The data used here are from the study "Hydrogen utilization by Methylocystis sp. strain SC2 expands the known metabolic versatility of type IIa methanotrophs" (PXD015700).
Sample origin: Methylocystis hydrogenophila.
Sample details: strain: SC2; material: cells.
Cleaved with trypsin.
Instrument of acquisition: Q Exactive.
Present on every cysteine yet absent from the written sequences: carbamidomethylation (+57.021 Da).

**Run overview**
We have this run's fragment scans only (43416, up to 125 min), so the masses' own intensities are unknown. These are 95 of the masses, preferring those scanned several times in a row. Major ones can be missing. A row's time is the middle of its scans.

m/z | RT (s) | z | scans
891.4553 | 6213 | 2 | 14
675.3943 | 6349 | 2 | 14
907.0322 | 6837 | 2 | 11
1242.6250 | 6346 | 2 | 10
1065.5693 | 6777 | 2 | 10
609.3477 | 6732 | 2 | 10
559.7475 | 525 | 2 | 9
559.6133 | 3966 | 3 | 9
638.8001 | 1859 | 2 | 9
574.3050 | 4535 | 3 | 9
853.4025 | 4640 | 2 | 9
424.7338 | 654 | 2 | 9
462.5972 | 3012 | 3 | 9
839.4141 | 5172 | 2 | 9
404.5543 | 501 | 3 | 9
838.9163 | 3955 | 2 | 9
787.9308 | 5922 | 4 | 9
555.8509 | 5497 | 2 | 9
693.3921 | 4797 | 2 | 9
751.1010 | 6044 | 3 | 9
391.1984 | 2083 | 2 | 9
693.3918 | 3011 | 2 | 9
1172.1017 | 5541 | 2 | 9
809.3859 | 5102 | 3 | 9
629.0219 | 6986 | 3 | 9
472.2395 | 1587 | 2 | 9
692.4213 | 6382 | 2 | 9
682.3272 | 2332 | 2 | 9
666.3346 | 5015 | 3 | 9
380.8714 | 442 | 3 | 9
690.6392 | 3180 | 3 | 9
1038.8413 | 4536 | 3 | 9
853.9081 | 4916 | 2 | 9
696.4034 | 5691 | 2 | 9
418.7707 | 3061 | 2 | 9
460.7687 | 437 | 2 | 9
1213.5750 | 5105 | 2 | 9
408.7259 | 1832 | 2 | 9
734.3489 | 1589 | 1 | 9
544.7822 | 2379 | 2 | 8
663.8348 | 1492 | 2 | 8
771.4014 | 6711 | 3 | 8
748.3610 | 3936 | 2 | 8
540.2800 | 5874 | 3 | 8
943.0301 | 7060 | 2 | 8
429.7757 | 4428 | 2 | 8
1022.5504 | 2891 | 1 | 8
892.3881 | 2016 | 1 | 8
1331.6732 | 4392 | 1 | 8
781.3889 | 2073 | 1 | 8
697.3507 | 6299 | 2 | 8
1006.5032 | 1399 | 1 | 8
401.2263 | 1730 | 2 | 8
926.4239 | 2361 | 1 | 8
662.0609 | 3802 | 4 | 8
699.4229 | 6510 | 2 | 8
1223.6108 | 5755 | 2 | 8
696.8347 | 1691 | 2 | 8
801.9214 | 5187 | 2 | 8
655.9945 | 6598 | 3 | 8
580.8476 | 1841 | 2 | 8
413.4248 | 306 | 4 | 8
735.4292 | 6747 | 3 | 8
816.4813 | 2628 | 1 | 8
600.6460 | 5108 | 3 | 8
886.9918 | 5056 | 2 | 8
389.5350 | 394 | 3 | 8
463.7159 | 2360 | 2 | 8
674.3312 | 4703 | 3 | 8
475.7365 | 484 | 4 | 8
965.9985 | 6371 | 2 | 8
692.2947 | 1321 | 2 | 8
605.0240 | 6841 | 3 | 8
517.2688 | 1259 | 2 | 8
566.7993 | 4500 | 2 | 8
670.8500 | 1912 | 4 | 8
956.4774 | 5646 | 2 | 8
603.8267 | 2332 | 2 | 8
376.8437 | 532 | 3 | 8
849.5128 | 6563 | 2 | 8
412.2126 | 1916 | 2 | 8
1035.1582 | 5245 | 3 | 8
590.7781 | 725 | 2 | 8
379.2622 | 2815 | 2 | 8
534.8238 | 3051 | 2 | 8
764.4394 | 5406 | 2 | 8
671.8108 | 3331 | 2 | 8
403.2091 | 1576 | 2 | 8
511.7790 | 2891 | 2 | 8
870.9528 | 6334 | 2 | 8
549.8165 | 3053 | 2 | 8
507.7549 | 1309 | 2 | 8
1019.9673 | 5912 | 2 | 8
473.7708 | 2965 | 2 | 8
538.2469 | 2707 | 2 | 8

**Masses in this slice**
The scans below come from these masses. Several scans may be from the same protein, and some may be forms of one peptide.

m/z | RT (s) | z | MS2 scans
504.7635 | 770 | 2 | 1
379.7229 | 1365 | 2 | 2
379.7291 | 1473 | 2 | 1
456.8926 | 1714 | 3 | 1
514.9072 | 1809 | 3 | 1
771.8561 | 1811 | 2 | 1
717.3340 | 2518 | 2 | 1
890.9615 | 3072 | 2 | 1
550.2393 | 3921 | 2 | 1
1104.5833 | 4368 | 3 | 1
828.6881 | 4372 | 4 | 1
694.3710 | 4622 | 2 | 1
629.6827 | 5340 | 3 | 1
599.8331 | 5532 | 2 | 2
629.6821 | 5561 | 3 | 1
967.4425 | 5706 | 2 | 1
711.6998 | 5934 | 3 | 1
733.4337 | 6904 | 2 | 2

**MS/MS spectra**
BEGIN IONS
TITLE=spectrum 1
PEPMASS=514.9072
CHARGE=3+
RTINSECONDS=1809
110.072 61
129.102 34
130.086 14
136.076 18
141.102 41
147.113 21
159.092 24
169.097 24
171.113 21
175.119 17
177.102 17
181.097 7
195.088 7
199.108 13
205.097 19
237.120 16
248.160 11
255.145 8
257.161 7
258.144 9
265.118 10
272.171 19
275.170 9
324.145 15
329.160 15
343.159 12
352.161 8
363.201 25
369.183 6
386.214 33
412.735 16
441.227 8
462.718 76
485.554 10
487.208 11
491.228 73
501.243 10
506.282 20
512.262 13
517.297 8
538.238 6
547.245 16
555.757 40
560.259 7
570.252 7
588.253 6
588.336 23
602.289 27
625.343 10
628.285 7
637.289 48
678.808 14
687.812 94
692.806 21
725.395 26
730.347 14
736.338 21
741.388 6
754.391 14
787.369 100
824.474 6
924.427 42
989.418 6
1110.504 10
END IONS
What it could be:
1. APTYWHGQTDNPR: 99%
Source protein: DUF459 domain-containing protein (F7D13_15585, A0ABX6EKN7, Methylocystis rosea)
Annotated peaks:
| m/z | ion |
|---|---|
| 110.072 | immonium H |
| 136.076 | immonium Y |
| 141.102 | a2+ |
| 159.092 | immonium W |
| 169.097 | b2+ |
| 171.113 | int. PT-CO |
| 175.119 | y1+ |
| 181.097 | int. PT-H2O |
| 195.088 | int. HG |
| 199.108 | int. PT |
| 255.145 | y2-NH3+ |
| 265.118 | int. TY |
| 272.171 | y2+ |
| 324.145 | int. WH |
| 386.214 | y3+ |
| 462.718 | y8++ |
| 487.208 | int. YWH |
| 491.228 | y12+++ |
| 501.243 | y4+ |
| 547.245 | y9-NH3++ |
| 555.757 | y9++ |
| 570.252 | b10-H2O++ |
| 588.253 | int. TYWH |
| 602.289 | y5+ |
| 628.285 | y10-H2O++ |
| 637.289 | y10++ |
| 678.808 | y11-H2O++ |
| 687.812 | y11++ |
| 730.347 | y6+ |
| 736.338 | y12++ |
| 787.369 | y7+ |
| 924.427 | y8+ |
| 1110.504 | y9+ |

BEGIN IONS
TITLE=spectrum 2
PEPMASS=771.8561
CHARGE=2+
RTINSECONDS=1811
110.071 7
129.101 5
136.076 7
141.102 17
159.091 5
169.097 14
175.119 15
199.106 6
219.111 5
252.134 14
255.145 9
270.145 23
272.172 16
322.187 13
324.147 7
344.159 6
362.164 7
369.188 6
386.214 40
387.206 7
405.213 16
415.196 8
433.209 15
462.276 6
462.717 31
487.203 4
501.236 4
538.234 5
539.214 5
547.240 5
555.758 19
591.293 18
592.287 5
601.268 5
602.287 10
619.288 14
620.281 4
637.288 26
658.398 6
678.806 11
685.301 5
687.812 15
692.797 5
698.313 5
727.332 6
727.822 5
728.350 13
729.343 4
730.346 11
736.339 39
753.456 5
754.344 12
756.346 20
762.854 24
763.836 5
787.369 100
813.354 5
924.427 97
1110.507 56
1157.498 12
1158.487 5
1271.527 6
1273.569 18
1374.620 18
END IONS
Same neutral mass as scan 1, at another charge and at about the same time. The peaks in common include scan 1's y7+, y8+, y8++, y9+, y9++, y10++, y11++ and y12++.
What it could be:
1. APTYWHGQTDNPR: 99%
Source protein: DUF459 domain-containing protein (F7D13_15585, A0ABX6EKN7, Methylocystis rosea)
Annotated peaks:
| m/z | ion |
|---|---|
| 110.071 | immonium H |
| 136.076 | immonium Y |
| 141.102 | a2+ |
| 159.091 | immonium W |
| 169.097 | b2+ |
| 175.119 | y1+ |
| 199.106 | int. PT |
| 252.134 | b3-H2O+ |
| 255.145 | y2-NH3+ |
| 270.145 | b3+ |
| 272.172 | y2+ |
| 324.147 | int. WH |
| 369.188 | y3-NH3+ |
| 386.214 | y3+ |
| 405.213 | a4+ |
| 415.196 | b4-H2O+ |
| 433.209 | b4+ |
| 462.717 | y8++ |
| 501.236 | y4+ |
| 547.240 | y9-NH3++ |
| 555.758 | y9++ |
| 591.293 | a5+ |
| 602.287 | y5+ |
| 619.288 | b5+ |
| 637.288 | y10++ |
| 678.806 | y11-H2O++ |
| 687.812 | y11++ |
| 727.332 | y12-H2O++ |
| 727.822 | y12-NH3++ |
| 728.350 | a6+ |
| 730.346 | y6+ |
| 736.339 | y12++ |
| 756.346 | b6+ |
| 762.854 | prec-H2O++ |
| 787.369 | y7+ |
| 924.427 | y8+ |
| 1110.507 | y9+ |
| 1157.498 | b10+ |
| 1273.569 | y10+ |
| 1374.620 | y11+ |

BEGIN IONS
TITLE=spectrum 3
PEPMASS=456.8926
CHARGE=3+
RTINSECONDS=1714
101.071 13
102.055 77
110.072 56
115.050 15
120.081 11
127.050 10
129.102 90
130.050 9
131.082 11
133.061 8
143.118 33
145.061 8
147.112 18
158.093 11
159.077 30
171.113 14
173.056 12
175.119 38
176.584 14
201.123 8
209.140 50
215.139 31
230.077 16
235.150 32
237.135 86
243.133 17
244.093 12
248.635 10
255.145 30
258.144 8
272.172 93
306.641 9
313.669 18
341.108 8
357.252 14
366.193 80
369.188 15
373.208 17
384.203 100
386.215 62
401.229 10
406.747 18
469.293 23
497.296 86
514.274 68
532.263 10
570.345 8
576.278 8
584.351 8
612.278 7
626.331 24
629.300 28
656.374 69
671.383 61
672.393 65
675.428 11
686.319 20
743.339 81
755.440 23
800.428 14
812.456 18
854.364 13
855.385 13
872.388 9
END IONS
What it could be: unassigned

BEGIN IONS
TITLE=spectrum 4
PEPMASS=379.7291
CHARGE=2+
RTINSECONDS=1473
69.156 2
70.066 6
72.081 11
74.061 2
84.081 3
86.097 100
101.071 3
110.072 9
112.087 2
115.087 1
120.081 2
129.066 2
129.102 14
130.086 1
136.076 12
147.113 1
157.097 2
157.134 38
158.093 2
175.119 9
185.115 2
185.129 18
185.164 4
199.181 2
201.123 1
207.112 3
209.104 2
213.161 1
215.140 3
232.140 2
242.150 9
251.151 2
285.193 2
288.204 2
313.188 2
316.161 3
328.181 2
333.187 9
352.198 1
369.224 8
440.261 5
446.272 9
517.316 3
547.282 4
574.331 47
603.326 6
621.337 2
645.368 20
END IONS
What it could be:
1. LAGAITGR: 99%
Source protein: 1-(5-phosphoribosyl)-5-[(5-phosphoribosylamino)methylideneamino] imidazole-4-carboxamide isomerase (hisA, A0A3G8M5C8, Methylocystis rosea)
Annotated peaks:
| m/z | ion |
|---|---|
| 74.061 | immonium T |
| 86.097 | immonium L/I |
| 101.071 | int. AG-CO |
| 112.087 | immonium R-NH3 |
| 129.066 | int. AG |
| 157.134 | a2+ |
| 158.093 | y1-NH3+ |
| 175.119 | y1+ |
| 185.129 | b2+ |
| 215.140 | int. IT |
| 232.140 | y2+ |
| 242.150 | b3+ |
| 285.193 | a4+ |
| 313.188 | b4+ |
| 316.161 | y3-NH3+ |
| 333.187 | y3+ |
| 446.272 | y4+ |
| 574.331 | y6+ |
| 645.368 | y7+ |

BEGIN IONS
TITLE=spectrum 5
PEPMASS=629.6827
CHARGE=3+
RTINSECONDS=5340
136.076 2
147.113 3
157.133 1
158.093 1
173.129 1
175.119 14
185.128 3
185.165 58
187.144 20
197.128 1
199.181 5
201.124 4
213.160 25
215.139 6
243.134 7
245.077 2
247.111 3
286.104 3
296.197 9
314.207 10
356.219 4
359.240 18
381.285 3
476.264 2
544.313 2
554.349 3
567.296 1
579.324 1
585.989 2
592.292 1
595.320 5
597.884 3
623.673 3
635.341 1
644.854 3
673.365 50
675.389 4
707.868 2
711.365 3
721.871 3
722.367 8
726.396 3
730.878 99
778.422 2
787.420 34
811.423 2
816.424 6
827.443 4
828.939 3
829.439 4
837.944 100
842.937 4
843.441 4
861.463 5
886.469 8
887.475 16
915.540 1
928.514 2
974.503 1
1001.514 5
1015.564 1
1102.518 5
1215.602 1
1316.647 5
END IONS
What it could be:
1. LVTLDGVFRPDLSDIAR: 99%
Source protein: Fe-S cluster assembly protein SufD (sufD, A0ABX6EGR7, Methylocystis rosea)
Annotated peaks:
| m/z | ion |
|---|---|
| 157.133 | int. IA-CO |
| 158.093 | y1-NH3+ |
| 173.129 | int. VT-CO |
| 175.119 | y1+ |
| 185.128 | int. IA |
| 185.165 | a2+ |
| 187.144 | int. TL-CO |
| 197.128 | int. TL-H2O |
| 201.124 | int. VT |
| 213.160 | b2+ |
| 215.139 | int. TL |
| 296.197 | b3-H2O+ |
| 314.207 | b3+ |
| 359.240 | y3+ |
| 595.320 | y10++ |
| 623.673 | prec-H2O+++ |
| 644.854 | y11++ |
| 673.365 | y12++ |
| 721.871 | y13-H2O++ |
| 722.367 | y13-NH3++ |
| 730.878 | y13++ |
| 778.422 | y14-H2O++ |
| 787.420 | y14++ |
| 828.939 | y15-H2O++ |
| 829.439 | y15-H2O++ 13C |
| 837.944 | y15++ |
| 886.469 | y8+ |
| 887.475 | y16++ |

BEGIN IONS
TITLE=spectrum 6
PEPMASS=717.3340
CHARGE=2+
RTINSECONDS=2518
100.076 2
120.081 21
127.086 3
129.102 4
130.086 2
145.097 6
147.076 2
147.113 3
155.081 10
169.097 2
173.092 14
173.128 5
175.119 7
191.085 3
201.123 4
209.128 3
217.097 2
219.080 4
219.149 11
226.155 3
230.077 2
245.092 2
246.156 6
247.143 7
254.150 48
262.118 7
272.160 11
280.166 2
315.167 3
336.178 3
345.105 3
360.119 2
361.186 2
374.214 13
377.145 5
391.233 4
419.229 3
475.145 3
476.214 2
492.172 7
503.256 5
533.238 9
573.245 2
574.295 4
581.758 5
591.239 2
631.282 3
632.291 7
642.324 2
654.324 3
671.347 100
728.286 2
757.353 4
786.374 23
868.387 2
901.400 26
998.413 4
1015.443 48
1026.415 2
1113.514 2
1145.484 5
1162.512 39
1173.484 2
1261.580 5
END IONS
What it could be:
1. ATVFNDDPAEQAR: 99%
Source protein: 1-(5-phosphoribosyl)-5-[(5-phosphoribosylamino)methylideneamino] imidazole-4-carboxamide isomerase (hisA, A0A3G8M5C8, Methylocystis rosea)
Annotated peaks:
| m/z | ion |
|---|---|
| 120.081 | immonium F |
| 145.097 | a2+ |
| 155.081 | b2-H2O+ |
| 169.097 | int. PA |
| 173.092 | b2+ |
| 173.128 | int. TV-CO |
| 175.119 | y1+ |
| 201.123 | int. TV |
| 219.149 | int. VF-CO |
| 230.077 | int. ND |
| 246.156 | y2+ |
| 247.143 | int. VF |
| 254.150 | b3-H2O+ |
| 262.118 | int. FN |
| 272.160 | b3+ |
| 336.178 | y6++ |
| 345.105 | int. NDD |
| 361.186 | int. VFN |
| 374.214 | y3+ |
| 377.145 | int. FND |
| 391.233 | a4+ |
| 419.229 | b4+ |
| 476.214 | int. VFND |
| 492.172 | int. FNDD |
| 503.256 | y4+ |
| 573.245 | y10-NH3++ |
| 574.295 | y5+ |
| 581.758 | y10++ |
| 654.324 | y6-NH3+ |
| 671.347 | y6+ |
| 786.374 | y7+ |
| 901.400 | y8+ |
| 998.413 | y9-NH3+ |
| 1015.443 | y9+ |
| 1145.484 | y10-NH3+ |
| 1162.512 | y10+ |
| 1261.580 | y11+ |

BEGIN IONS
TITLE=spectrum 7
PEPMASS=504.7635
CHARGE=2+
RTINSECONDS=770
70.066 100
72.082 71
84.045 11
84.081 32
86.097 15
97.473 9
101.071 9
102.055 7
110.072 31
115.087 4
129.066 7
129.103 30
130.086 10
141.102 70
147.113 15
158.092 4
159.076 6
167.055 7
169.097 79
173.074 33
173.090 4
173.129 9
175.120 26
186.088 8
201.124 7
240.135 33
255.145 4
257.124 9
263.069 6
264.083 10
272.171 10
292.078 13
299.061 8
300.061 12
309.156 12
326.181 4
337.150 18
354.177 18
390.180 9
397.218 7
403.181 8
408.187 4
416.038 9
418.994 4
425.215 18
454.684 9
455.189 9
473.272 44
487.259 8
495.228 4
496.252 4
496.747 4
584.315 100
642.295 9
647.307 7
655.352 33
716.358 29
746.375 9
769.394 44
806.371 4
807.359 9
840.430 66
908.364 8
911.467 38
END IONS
What it could be:
1. PAANAPSQPR: 99%
Source protein: DUF459 domain-containing protein (F7D13_15585, A0ABX6EKN7, Methylocystis rosea)
Annotated peaks:
| m/z | ion |
|---|---|
| 70.066 | immonium P |
| 84.045 | immonium Q-NH3 |
| 101.071 | immonium Q |
| 141.102 | a2+ |
| 158.092 | y1-NH3+ |
| 169.097 | b2+ |
| 175.120 | y1+ |
| 186.088 | int. AN |
| 240.135 | b3+ |
| 255.145 | y2-NH3+ |
| 257.124 | int. AAN |
| 272.171 | y2+ |
| 326.181 | a4+ |
| 337.150 | b4-NH3+ |
| 354.177 | b4+ |
| 397.218 | a5+ |
| 408.187 | b5-NH3+ |
| 425.215 | b5+ |
| 487.259 | y4+ |
| 496.252 | prec-NH3++ |
| 584.315 | y5+ |
| 655.352 | y6+ |
| 769.394 | y7+ |
| 840.430 | y8+ |
| 911.467 | y9+ |

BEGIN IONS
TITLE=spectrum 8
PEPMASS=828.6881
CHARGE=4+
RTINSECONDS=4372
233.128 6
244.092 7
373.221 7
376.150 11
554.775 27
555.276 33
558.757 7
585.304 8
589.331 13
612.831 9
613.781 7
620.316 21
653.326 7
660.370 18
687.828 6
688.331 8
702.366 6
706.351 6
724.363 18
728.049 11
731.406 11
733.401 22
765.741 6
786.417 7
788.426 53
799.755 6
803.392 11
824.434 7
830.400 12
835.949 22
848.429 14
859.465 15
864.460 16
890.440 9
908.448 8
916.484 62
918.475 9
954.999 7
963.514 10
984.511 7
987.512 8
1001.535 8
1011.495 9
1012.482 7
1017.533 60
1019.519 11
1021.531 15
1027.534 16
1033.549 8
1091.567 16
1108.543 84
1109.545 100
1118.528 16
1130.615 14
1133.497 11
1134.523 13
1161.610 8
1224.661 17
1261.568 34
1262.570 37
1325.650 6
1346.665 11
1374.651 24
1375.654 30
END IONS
What it could be:
1. SPVGGPSAAPSLPERPAVGPTQQLTGAGAATELAR: 99%
Source protein: DUF459 domain-containing protein (F7D13_15585, A0ABX6EKN7, Methylocystis rosea)
Annotated peaks:
| m/z | ion |
|---|---|
| 589.331 | y5+ |
| 653.326 | b8+ |
| 660.370 | y6+ |
| 702.366 | b15++ |
| 706.351 | b9-H2O+ |
| 724.363 | b9+ |
| 731.406 | y7+ |
| 786.417 | b17++ |
| 788.426 | y8+ |
| 824.434 | prec-NH3++++ |
| 835.949 | b18++ |
| 859.465 | y9+ |
| 864.460 | b19++ |
| 890.440 | b11-H2O+ |
| 908.448 | b11+ |
| 916.484 | y10+ |
| 963.514 | b21++ |
| 1017.533 | y11+ |
| 1021.531 | b12+ |
| 1027.534 | b22++ |
| 1091.567 | b23++ |
| 1130.615 | y12+ |

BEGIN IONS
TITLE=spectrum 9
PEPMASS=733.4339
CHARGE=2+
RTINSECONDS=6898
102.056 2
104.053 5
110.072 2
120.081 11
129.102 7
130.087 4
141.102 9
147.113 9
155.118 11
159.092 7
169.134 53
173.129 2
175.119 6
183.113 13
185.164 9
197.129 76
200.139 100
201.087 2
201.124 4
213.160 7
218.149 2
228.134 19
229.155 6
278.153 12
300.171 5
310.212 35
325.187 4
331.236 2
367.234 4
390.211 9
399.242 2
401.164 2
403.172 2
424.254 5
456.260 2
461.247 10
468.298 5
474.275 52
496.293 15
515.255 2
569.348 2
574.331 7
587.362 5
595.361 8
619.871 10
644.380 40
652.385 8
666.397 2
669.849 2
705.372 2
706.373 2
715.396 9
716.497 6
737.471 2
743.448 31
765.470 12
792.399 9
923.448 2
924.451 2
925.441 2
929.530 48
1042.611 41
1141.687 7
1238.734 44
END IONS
What it could be:
1. NIPVIWVGLPVMK: 99%
Source protein: DUF459 domain-containing protein (F7D13_15585, A0ABX6EKN7, Methylocystis rosea)
Annotated peaks:
| m/z | ion |
|---|---|
| 104.053 | immonium M |
| 129.102 | y1-H2O+ |
| 130.087 | y1-NH3+ |
| 147.113 | y1+ |
| 159.092 | immonium W |
| 169.134 | int. PV-CO |
| 197.129 | int. PV |
| 200.139 | a2+ |
| 228.134 | b2+ |
| 278.153 | y2+ |
| 300.171 | int. IW |
| 310.212 | int. IPV |
| 325.187 | b3+ |
| 367.234 | int. VGLP |
| 399.242 | int. VIW |
| 424.254 | b4+ |
| 456.260 | int. IWVG |
| 474.275 | y4+ |
| 496.293 | int. PVIW |
| 587.362 | y5+ |
| 595.361 | int. PVIWV |
| 619.871 | y11++ |
| 644.380 | y6+ |
| 652.385 | int. PVIWVG |
| 743.448 | y7+ |
| 929.530 | y8+ |
| 1042.611 | y9+ |
| 1141.687 | y10+ |
| 1238.734 | y11+ |
Likely also present: IVDLNCASIESAMSMIAGSAR (3+), giving y1+ 175.119, b2+ 213.160, y4+ 390.211, y5+ 461.247, y6+ 574.331, y7+ 705.372, y8+ 792.399, y9+ 923.448

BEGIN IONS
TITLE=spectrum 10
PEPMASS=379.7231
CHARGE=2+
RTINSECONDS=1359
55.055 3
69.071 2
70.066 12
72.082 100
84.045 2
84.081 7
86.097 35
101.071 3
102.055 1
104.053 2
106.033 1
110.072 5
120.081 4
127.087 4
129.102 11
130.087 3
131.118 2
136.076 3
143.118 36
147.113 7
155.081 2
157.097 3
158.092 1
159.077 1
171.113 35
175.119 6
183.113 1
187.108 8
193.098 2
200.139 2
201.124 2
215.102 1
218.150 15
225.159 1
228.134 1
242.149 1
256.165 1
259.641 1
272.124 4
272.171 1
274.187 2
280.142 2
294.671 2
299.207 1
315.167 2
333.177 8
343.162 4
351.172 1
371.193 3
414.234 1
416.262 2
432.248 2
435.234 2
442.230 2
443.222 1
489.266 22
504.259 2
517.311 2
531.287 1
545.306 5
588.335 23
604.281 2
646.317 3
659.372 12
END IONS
What it could be:
1. VAVGVDAK: 99%
Source protein: 1-(5-phosphoribosyl)-5-[(5-phosphoribosylamino)methylideneamino] imidazole-4-carboxamide isomerase (hisA, A0A3G8M5C8, Methylocystis rosea)
Annotated peaks:
| m/z | ion |
|---|---|
| 72.082 | immonium V |
| 84.081 | immonium K-NH3 |
| 129.102 | y1-H2O+ |
| 130.087 | y1-NH3+ |
| 143.118 | a2+ |
| 147.113 | y1+ |
| 157.097 | int. VG |
| 171.113 | b2+ |
| 187.108 | int. VD-CO |
| 200.139 | y2-H2O+ |
| 201.124 | y2-NH3+ |
| 215.102 | int. VD |
| 218.150 | y2+ |
| 228.134 | int. AVG |
| 256.165 | int. VGV |
| 272.124 | int. GVD |
| 294.671 | y6++ |
| 315.167 | y3-H2O+ |
| 333.177 | y3+ |
| 343.162 | int. GVDA |
| 371.193 | int. VGVD |
| 414.234 | y4-H2O+ |
| 432.248 | y4+ |
| 489.266 | y5+ |
| 588.335 | y6+ |
| 659.372 | y7+ |

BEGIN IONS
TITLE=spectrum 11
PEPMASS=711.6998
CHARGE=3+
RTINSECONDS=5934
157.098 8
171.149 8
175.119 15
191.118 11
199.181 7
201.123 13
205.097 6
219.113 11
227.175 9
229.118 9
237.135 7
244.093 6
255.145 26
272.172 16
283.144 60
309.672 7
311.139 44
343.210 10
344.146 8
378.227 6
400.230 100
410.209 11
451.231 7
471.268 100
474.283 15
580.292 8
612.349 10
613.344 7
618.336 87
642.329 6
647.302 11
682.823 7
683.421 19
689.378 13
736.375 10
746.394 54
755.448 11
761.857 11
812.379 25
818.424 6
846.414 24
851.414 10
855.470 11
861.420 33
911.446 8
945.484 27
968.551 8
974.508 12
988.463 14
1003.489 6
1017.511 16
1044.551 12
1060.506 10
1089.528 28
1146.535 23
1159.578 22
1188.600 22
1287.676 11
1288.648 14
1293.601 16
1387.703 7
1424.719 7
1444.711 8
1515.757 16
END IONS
What it could be:
1. VGFEYLHVVDLDGAFAGAPR: 90%
Source protein: 1-(5-phosphoribosyl)-5-[(5-phosphoribosylamino)methylideneamino] imidazole-4-carboxamide isomerase (hisA, A0A3G8M5C8, Methylocystis rosea)
Annotated peaks:
| m/z | ion |
|---|---|
| 157.098 | b2+ |
| 175.119 | y1+ |
| 191.118 | int. AF-CO |
| 201.123 | int. DL-CO |
| 205.097 | int. GF |
| 219.113 | int. AF |
| 229.118 | int. DL |
| 237.135 | int. HV |
| 244.093 | int. DGA |
| 255.145 | y2-NH3+ |
| 272.172 | y2+ |
| 309.672 | y6++ |
| 343.210 | y3+ |
| 344.146 | int. DLD |
| 400.230 | y4+ |
| 451.231 | int. HVVD |
| 471.268 | y5+ |
| 580.292 | b10++ |
| 618.336 | y6+ |
| 689.378 | y7+ |
| 746.394 | y8+ |
| 818.424 | a7+ |
| 846.414 | b7+ |
| 861.420 | y9+ |
| 945.484 | b8+ |
| 974.508 | y10+ |
| 1017.511 | y19++ |
| 1044.551 | b9+ |
| 1089.528 | y11+ |
| 1159.578 | b10+ |
| 1188.600 | y12+ |
| 1287.676 | y13+ |
| 1424.719 | y14+ |
| 1444.711 | b13+ |
| 1515.757 | b14+ |
Likely also present: FYVVTGTAFGTHDFDWIR (3+), giving b2+ 311.139, b3+ 410.209, y3+ 474.283, y5+ 736.375, y7+ 988.463, y9+ 1146.535, y10+ 1293.601

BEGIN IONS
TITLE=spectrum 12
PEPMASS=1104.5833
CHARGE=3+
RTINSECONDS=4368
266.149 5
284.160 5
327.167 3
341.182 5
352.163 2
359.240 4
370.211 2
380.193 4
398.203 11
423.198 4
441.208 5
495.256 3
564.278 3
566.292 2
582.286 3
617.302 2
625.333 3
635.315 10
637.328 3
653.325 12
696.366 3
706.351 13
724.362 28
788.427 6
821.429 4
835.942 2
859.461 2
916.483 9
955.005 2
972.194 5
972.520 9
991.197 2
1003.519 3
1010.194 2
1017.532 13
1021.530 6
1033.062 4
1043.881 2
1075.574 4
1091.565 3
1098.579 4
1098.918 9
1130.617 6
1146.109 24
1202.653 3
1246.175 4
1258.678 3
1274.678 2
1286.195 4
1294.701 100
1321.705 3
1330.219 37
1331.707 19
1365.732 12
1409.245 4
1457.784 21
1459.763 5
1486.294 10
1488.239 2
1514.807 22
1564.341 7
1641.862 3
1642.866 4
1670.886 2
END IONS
Same neutral mass as scan 8, in a different charge state and at about the same time. Shared peaks include scan 8's b12+, b18++, b23++, y8+, y9+, y10+, y11+ and y12+.
What it could be:
1. SPVGGPSAAPSLPERPAVGPTQQLTGAGAATELAR: 99%
Source protein: DUF459 domain-containing protein (F7D13_15585, A0ABX6EKN7, Methylocystis rosea)
Annotated peaks:
| m/z | ion |
|---|---|
| 266.149 | b3-H2O+ |
| 284.160 | b3+ |
| 327.167 | int. PTQ |
| 341.182 | b4+ |
| 359.240 | y3+ |
| 370.211 | a5+ |
| 380.193 | b5-H2O+ |
| 398.203 | b5+ |
| 495.256 | b6+ |
| 564.278 | b7-H2O+ |
| 582.286 | b7+ |
| 625.333 | a8+ |
| 635.315 | b8-H2O+ |
| 653.325 | b8+ |
| 696.366 | a9+ |
| 706.351 | b9-H2O+ |
| 724.362 | b9+ |
| 788.427 | y8+ |
| 835.942 | b18++ |
| 859.461 | y9+ |
| 916.483 | y10+ |
| 955.005 | y20++ |
| 1003.519 | b12-H2O+ |
| 1010.194 | y32+++ |
| 1017.532 | y11+ |
| 1021.530 | b12+ |
| 1033.062 | y21++ |
| 1075.574 | y34+++ |
| 1091.565 | b23++ |
| 1098.579 | prec-H2O+++ |
| 1098.918 | prec-NH3+++ |
| 1130.617 | y12+ |
| 1146.109 | y23++ |
| 1202.653 | y24++ |
| 1246.175 | y25++ |
| 1258.678 | y13+ |
| 1294.701 | y26++ |
| 1321.705 | y27-NH3++ |
| 1330.219 | y27++ |
| 1365.732 | y28++ |
| 1409.245 | y29++ |
| 1457.784 | y30++ |
| 1486.294 | y31++ |
| 1514.807 | y32++ |
| 1564.341 | y33++ |
| 1641.862 | y17+ |
| 1642.866 | y17+ 13C |
| 1670.886 | b18+ |

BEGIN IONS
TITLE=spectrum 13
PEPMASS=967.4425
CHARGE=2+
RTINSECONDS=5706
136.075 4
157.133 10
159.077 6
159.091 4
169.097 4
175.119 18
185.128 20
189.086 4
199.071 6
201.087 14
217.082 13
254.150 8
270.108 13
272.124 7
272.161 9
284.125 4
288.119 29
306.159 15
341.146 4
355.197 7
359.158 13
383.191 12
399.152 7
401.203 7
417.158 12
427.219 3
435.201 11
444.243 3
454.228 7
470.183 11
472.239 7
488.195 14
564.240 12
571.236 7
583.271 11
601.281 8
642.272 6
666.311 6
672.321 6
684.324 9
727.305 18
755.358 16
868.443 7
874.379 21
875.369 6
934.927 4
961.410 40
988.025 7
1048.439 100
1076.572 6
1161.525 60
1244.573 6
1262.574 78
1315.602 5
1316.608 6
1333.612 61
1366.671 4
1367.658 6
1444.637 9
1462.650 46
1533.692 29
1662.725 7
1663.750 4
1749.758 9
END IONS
What it could be:
1. LASEAEATLSSFYEEMR: 99%
Source protein: Fe-S cluster assembly protein SufD (sufD, A0ABX6EGR7, Methylocystis rosea)
Annotated peaks:
| m/z | ion |
|---|---|
| 136.075 | immonium Y |
| 157.133 | a2+ |
| 159.077 | int. AS |
| 175.119 | y1+ |
| 185.128 | b2+ |
| 189.086 | int. SE-CO |
| 199.071 | int. SE-H2O |
| 201.087 | int. EA |
| 217.082 | int. SE |
| 254.150 | b3-H2O+ |
| 270.108 | int. ASE-H2O |
| 272.124 | int. AEA |
| 272.161 | b3+ |
| 288.119 | int. ASE |
| 306.159 | y2+ |
| 359.158 | int. ASEA |
| 383.191 | b4-H2O+ |
| 401.203 | b4+ |
| 417.158 | int. SEAE |
| 435.201 | y3+ |
| 444.243 | a5+ |
| 454.228 | b5-H2O+ |
| 472.239 | b5+ |
| 564.240 | y4+ |
| 583.271 | b6-H2O+ |
| 601.281 | b6+ |
| 672.321 | b7+ |
| 727.305 | y5+ |
| 755.358 | b8-H2O+ |
| 868.443 | b9-H2O+ |
| 874.379 | y6+ |
| 961.410 | y7+ |
| 1048.439 | y8+ |
| 1161.525 | y9+ |
| 1244.573 | y10-H2O+ |
| 1262.574 | y10+ |
| 1315.602 | y11-H2O+ |
| 1316.608 | y11-H2O+ 13C |
| 1333.612 | y11+ |
| 1444.637 | y12-H2O+ |
| 1462.650 | y12+ |
| 1533.692 | y13+ |
| 1662.725 | y14+ |
| 1749.758 | y15+ |

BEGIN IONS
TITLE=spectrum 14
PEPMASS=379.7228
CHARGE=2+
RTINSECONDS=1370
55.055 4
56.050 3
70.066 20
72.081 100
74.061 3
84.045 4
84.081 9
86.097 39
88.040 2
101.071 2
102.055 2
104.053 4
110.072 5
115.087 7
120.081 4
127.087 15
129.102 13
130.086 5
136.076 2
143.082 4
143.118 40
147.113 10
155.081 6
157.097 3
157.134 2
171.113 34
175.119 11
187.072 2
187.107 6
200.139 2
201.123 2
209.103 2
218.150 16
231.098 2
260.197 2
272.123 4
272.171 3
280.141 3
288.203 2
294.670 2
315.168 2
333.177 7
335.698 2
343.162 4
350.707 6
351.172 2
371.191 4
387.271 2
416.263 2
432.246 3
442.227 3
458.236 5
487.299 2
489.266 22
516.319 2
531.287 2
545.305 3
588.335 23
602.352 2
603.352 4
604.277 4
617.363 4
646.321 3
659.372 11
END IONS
Same precursor as scan 10 and at about the same time. Recurring here: scan 10's y1+, y2+, y3+, y4+, y5+, y6+, y6++ and y7+.
What it could be:
1. VAVGVDAK: 99%
Source protein: 1-(5-phosphoribosyl)-5-[(5-phosphoribosylamino)methylideneamino] imidazole-4-carboxamide isomerase (hisA, A0A3G8M5C8, Methylocystis rosea)
Annotated peaks:
| m/z | ion |
|---|---|
| 72.081 | immonium V |
| 84.081 | immonium K-NH3 |
| 88.040 | immonium D |
| 129.102 | y1-H2O+ |
| 130.086 | y1-NH3+ |
| 143.118 | a2+ |
| 147.113 | y1+ |
| 157.097 | int. VG |
| 171.113 | b2+ |
| 187.072 | int. DA |
| 200.139 | y2-H2O+ |
| 201.123 | y2-NH3+ |
| 218.150 | y2+ |
| 272.123 | int. GVD |
| 294.670 | y6++ |
| 315.168 | y3-H2O+ |
| 333.177 | y3+ |
| 343.162 | int. GVDA |
| 371.191 | int. VGVD |
| 432.246 | y4+ |
| 489.266 | y5+ |
| 588.335 | y6+ |
| 659.372 | y7+ |

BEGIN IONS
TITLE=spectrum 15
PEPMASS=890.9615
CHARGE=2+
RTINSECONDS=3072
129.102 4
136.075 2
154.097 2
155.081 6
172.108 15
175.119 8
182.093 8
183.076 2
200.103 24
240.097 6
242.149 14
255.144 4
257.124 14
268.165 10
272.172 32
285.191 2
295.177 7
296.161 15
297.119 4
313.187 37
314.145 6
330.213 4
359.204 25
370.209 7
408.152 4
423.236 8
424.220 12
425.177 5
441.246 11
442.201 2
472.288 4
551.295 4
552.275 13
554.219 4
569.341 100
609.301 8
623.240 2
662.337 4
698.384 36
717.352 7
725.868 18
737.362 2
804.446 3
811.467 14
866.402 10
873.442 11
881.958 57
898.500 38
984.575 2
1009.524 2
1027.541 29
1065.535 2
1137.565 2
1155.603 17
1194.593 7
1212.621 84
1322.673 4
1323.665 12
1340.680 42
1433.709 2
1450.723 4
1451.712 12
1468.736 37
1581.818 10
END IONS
What it could be:
1. QAIQQGQESIEPLSPR: 99%
Source protein: DUF459 domain-containing protein (F7D13_15585, A0ABX6EKN7, Methylocystis rosea)
Annotated peaks:
| m/z | ion |
|---|---|
| 172.108 | a2+ |
| 175.119 | y1+ |
| 182.093 | b2-H2O+ |
| 183.076 | b2-NH3+ |
| 200.103 | b2+ |
| 242.149 | int. IQ |
| 255.144 | y2-NH3+ |
| 257.124 | int. QQ |
| 272.172 | y2+ |
| 285.191 | a3+ |
| 295.177 | b3-H2O+ |
| 296.161 | b3-NH3+ |
| 313.187 | b3+ |
| 314.145 | int. QQG |
| 359.204 | y3+ |
| 370.209 | int. IQQ |
| 423.236 | b4-H2O+ |
| 424.220 | b4-NH3+ |
| 441.246 | b4+ |
| 442.201 | int. QQGQ |
| 472.288 | y4+ |
| 551.295 | b5-H2O+ |
| 552.275 | b5-NH3+ |
| 569.341 | y5+ |
| 609.301 | b6-NH3+ |
| 662.337 | y12-NH3++ |
| 698.384 | y6+ |
| 725.868 | y13-H2O++ |
| 737.362 | b7-NH3+ |
| 811.467 | y7+ |
| 866.402 | b8-NH3+ |
| 881.958 | prec-H2O++ |
| 898.500 | y8+ |
| 1009.524 | y9-H2O+ |
| 1027.541 | y9+ |
| 1065.535 | b10-H2O+ |
| 1155.603 | y10+ |
| 1212.621 | y11+ |
| 1322.673 | y12-H2O+ |
| 1323.665 | y12-NH3+ |
| 1340.680 | y12+ |
| 1450.723 | y13-H2O+ |
| 1451.712 | y13-NH3+ |
| 1468.736 | y13+ |
| 1581.818 | y14+ |

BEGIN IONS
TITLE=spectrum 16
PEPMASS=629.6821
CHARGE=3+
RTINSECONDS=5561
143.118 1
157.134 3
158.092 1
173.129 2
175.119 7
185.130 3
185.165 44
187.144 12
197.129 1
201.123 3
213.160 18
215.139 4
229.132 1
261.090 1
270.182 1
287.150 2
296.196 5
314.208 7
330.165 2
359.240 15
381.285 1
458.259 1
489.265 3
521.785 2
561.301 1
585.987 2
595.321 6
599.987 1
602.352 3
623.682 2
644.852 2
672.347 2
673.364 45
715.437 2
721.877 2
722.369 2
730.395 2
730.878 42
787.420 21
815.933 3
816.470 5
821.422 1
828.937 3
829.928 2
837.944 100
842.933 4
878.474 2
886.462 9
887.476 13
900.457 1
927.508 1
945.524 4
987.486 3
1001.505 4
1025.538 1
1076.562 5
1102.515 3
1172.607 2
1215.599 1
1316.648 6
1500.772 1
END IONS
The same precursor as scan 5, but 4 min later. Shared peaks include scan 5's y8+, y10++, y11++, y12++, y13++, y14++, y15++ and y16++.
What it could be:
1. LVTLDGVFRPDLSDIAR: 99%
Source protein: Fe-S cluster assembly protein SufD (sufD, A0ABX6EGR7, Methylocystis rosea)
Annotated peaks:
| m/z | ion |
|---|---|
| 157.134 | int. IA-CO |
| 158.092 | y1-NH3+ |
| 173.129 | int. VT-CO |
| 175.119 | y1+ |
| 185.130 | int. IA |
| 185.165 | a2+ |
| 187.144 | int. TL-CO |
| 197.129 | int. TL-H2O |
| 201.123 | int. VT |
| 213.160 | b2+ |
| 215.139 | int. TL |
| 229.132 | y2-NH3+ |
| 296.196 | b3-H2O+ |
| 314.208 | b3+ |
| 330.165 | int. TLD |
| 359.240 | y3+ |
| 521.785 | y9++ |
| 561.301 | y5+ |
| 595.321 | y10++ |
| 623.682 | prec-H2O+++ |
| 644.852 | y11++ |
| 673.364 | y12++ |
| 721.877 | y13-H2O++ |
| 722.369 | y13-NH3++ |
| 730.878 | y13++ |
| 787.420 | y14++ |
| 828.937 | y15-H2O++ |
| 837.944 | y15++ |
| 878.474 | y16-H2O++ |
| 886.462 | y8+ |
| 887.476 | y16++ |
| 1025.538 | y9-NH3+ |
| 1172.607 | y10-NH3+ |

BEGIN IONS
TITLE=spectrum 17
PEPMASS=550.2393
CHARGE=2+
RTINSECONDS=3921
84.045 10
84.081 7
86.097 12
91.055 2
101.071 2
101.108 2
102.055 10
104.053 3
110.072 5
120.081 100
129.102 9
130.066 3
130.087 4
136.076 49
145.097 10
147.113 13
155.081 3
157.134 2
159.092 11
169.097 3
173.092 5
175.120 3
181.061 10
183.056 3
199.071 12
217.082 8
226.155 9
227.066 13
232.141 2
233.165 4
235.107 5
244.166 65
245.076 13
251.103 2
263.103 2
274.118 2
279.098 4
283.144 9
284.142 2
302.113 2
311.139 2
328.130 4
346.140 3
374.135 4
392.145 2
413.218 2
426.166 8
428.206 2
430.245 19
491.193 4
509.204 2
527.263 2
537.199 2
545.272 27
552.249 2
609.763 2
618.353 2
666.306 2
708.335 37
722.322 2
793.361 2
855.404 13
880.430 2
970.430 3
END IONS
What it could be:
1. EDFYDWPK: 99%
Source protein: DUF459 domain-containing protein (F7D13_15585, A0ABX6EKN7, Methylocystis rosea)
Annotated peaks:
| m/z | ion |
|---|---|
| 84.045 | immonium E-H2O |
| 84.081 | immonium K-NH3 |
| 101.108 | immonium K |
| 102.055 | a1+ |
| 120.081 | immonium F |
| 129.102 | y1-H2O+ |
| 130.087 | y1-NH3+ |
| 136.076 | immonium Y |
| 147.113 | y1+ |
| 159.092 | immonium W |
| 217.082 | a2+ |
| 226.155 | y2-H2O+ |
| 227.066 | b2-H2O+ |
| 235.107 | int. DF-CO |
| 244.166 | y2+ |
| 245.076 | b2+ |
| 251.103 | int. YD-CO |
| 263.103 | int. DF |
| 274.118 | int. DW-CO |
| 279.098 | int. YD |
| 283.144 | int. FY-CO |
| 302.113 | int. DW |
| 311.139 | int. FY |
| 374.135 | b3-H2O+ |
| 392.145 | b3+ |
| 413.218 | y3-NH3+ |
| 426.166 | int. DFY |
| 428.206 | y6++ |
| 430.245 | y3+ |
| 527.263 | y4-H2O+ |
| 537.199 | b4-H2O+ |
| 545.272 | y4+ |
| 708.335 | y5+ |
| 855.404 | y6+ |
| 970.430 | y7+ |

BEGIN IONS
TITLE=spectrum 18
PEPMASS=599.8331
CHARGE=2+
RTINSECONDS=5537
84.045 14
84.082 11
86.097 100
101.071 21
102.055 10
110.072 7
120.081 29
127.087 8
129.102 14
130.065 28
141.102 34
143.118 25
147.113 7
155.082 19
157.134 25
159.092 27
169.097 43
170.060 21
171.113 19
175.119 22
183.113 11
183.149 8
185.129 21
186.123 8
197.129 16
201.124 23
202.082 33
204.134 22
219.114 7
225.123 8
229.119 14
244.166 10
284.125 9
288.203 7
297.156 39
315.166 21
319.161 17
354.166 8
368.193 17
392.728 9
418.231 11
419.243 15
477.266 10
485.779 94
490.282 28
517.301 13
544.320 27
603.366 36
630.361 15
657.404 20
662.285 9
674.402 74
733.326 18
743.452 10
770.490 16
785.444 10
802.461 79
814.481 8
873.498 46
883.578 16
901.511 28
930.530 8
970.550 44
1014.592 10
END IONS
What it could be:
1. LDPAQALAMIR: 99%
Source protein: 1-(5-phosphoribosyl)-5-[(5-phosphoribosylamino)methylideneamino] imidazole-4-carboxamide isomerase (hisA, A0A3G8M5C8, Methylocystis rosea)
Annotated peaks:
| m/z | ion |
|---|---|
| 84.045 | immonium Q-NH3 |
| 86.097 | immonium L/I |
| 101.071 | immonium Q |
| 141.102 | int. PA-CO |
| 169.097 | int. PA |
| 175.119 | y1+ |
| 201.124 | a2+ |
| 229.119 | b2+ |
| 284.125 | int. DPA |
| 288.203 | y2+ |
| 297.156 | int. PAQ |
| 368.193 | int. PAQA |
| 419.243 | y3+ |
| 477.266 | y9-NH3++ |
| 485.779 | y9++ |
| 490.282 | y4+ |
| 603.366 | y5+ |
| 674.402 | y6+ |
| 802.461 | y7+ |
| 873.498 | y8+ |
| 970.550 | y9+ |
Likely also present: ALLSAIEQVVR (2+), giving b2+ 185.129, y5+ 630.361, y7+ 814.481, y8+ 901.511, y9+ 1014.592

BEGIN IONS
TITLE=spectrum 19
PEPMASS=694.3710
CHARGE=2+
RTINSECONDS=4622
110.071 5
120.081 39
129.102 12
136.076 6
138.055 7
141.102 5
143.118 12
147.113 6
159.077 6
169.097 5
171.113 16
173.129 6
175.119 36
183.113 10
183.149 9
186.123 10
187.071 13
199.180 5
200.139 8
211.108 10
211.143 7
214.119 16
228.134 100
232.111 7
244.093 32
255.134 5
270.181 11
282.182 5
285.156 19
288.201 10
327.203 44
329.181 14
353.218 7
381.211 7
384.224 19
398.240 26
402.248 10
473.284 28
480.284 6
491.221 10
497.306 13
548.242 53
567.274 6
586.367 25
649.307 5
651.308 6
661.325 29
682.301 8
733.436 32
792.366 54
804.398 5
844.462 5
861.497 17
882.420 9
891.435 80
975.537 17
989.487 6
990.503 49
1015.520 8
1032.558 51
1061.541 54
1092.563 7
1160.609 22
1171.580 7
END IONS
What it could be:
1. INVAVVMLGSNDR: 99%
Source protein: DUF459 domain-containing protein (F7D13_15585, A0ABX6EKN7, Methylocystis rosea)
Annotated peaks:
| m/z | ion |
|---|---|
| 143.118 | int. VA-CO |
| 171.113 | int. VA |
| 175.119 | y1+ |
| 186.123 | int. NV-CO |
| 200.139 | a2+ |
| 211.108 | b2-NH3+ |
| 214.119 | int. NV |
| 228.134 | b2+ |
| 270.181 | int. VAV |
| 285.156 | int. NVA |
| 327.203 | b3+ |
| 381.211 | b4-NH3+ |
| 384.224 | int. NVAV |
| 398.240 | b4+ |
| 480.284 | b5-NH3+ |
| 491.221 | y4+ |
| 497.306 | b5+ |
| 548.242 | y5+ |
| 661.325 | y6+ |
| 792.366 | y7+ |
| 891.435 | y8+ |
| 990.503 | y9+ |
| 1061.541 | y10+ |
| 1160.609 | y11+ |
Likely also present: GEGLGNQFLANIR (2+), giving b2+ 187.071, b3+ 244.093, y2+ 288.201, y3+ 402.248, y4+ 473.284, y5+ 586.367, y6+ 733.436, y7+ 861.497, y8+ 975.537, y9+ 1032.558

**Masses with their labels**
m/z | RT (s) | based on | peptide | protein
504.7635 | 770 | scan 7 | PAANAPSQPR | DUF459 domain-containing protein (A0ABX6EKN7)
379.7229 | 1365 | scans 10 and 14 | VAVGVDAK | hisA
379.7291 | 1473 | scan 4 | LAGAITGR | hisA
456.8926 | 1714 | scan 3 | unlabelled | -
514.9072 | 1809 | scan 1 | APTYWHGQTDNPR | DUF459 domain-containing protein (A0ABX6EKN7)
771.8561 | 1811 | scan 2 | APTYWHGQTDNPR | DUF459 domain-containing protein (A0ABX6EKN7)
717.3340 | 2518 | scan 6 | ATVFNDDPAEQAR | hisA
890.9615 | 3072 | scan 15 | QAIQQGQESIEPLSPR | DUF459 domain-containing protein (A0ABX6EKN7)
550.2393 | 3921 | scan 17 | EDFYDWPK | DUF459 domain-containing protein (A0ABX6EKN7)
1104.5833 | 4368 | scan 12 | SPVGGPSAAPSLPERPAVGPTQQLTGAGAATELAR | DUF459 domain-containing protein (A0ABX6EKN7)
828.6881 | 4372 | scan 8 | SPVGGPSAAPSLPERPAVGPTQQLTGAGAATELAR | DUF459 domain-containing protein (A0ABX6EKN7)
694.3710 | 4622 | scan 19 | INVAVVMLGSNDR | DUF459 domain-containing protein (A0ABX6EKN7)
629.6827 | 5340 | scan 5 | LVTLDGVFRPDLSDIAR | sufD
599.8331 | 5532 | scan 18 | LDPAQALAMIR | hisA
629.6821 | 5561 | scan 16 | LVTLDGVFRPDLSDIAR | sufD
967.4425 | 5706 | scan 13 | LASEAEATLSSFYEEMR | sufD
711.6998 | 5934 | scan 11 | VGFEYLHVVDLDGAFAGAPR | hisA
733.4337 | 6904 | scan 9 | NIPVIWVGLPVMK | DUF459 domain-containing protein (A0ABX6EKN7)

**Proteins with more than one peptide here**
- Scans 1, 2, 7, 8, 9, 12, 15, 17 and 19: 7 peptides of DUF459 domain-containing protein (F7D13_15585, A0ABX6EKN7, Methylocystis rosea). These scans cover residues 69-81, 147-154, 166-194, 214-226, 352-386 and 429-438 of its 438 residues.
- Scans 4, 6, 10, 11, 14 and 18: 5 peptides of 1-(5-phosphoribosyl)-5-[(5-phosphoribosylamino)methylideneamino] imidazole-4-carboxamide isomerase (hisA, A0A3G8M5C8, Methylocystis rosea). These scans cover residues 25-37, 42-61, 124-131, 216-223 and 230-240 of its 248 residues.
- Scans 5, 13 and 16: 2 peptides of Fe-S cluster assembly protein SufD (sufD, A0ABX6EGR7, Methylocystis rosea). These scans cover residues 4-20 and 82-98 of its 430 residues.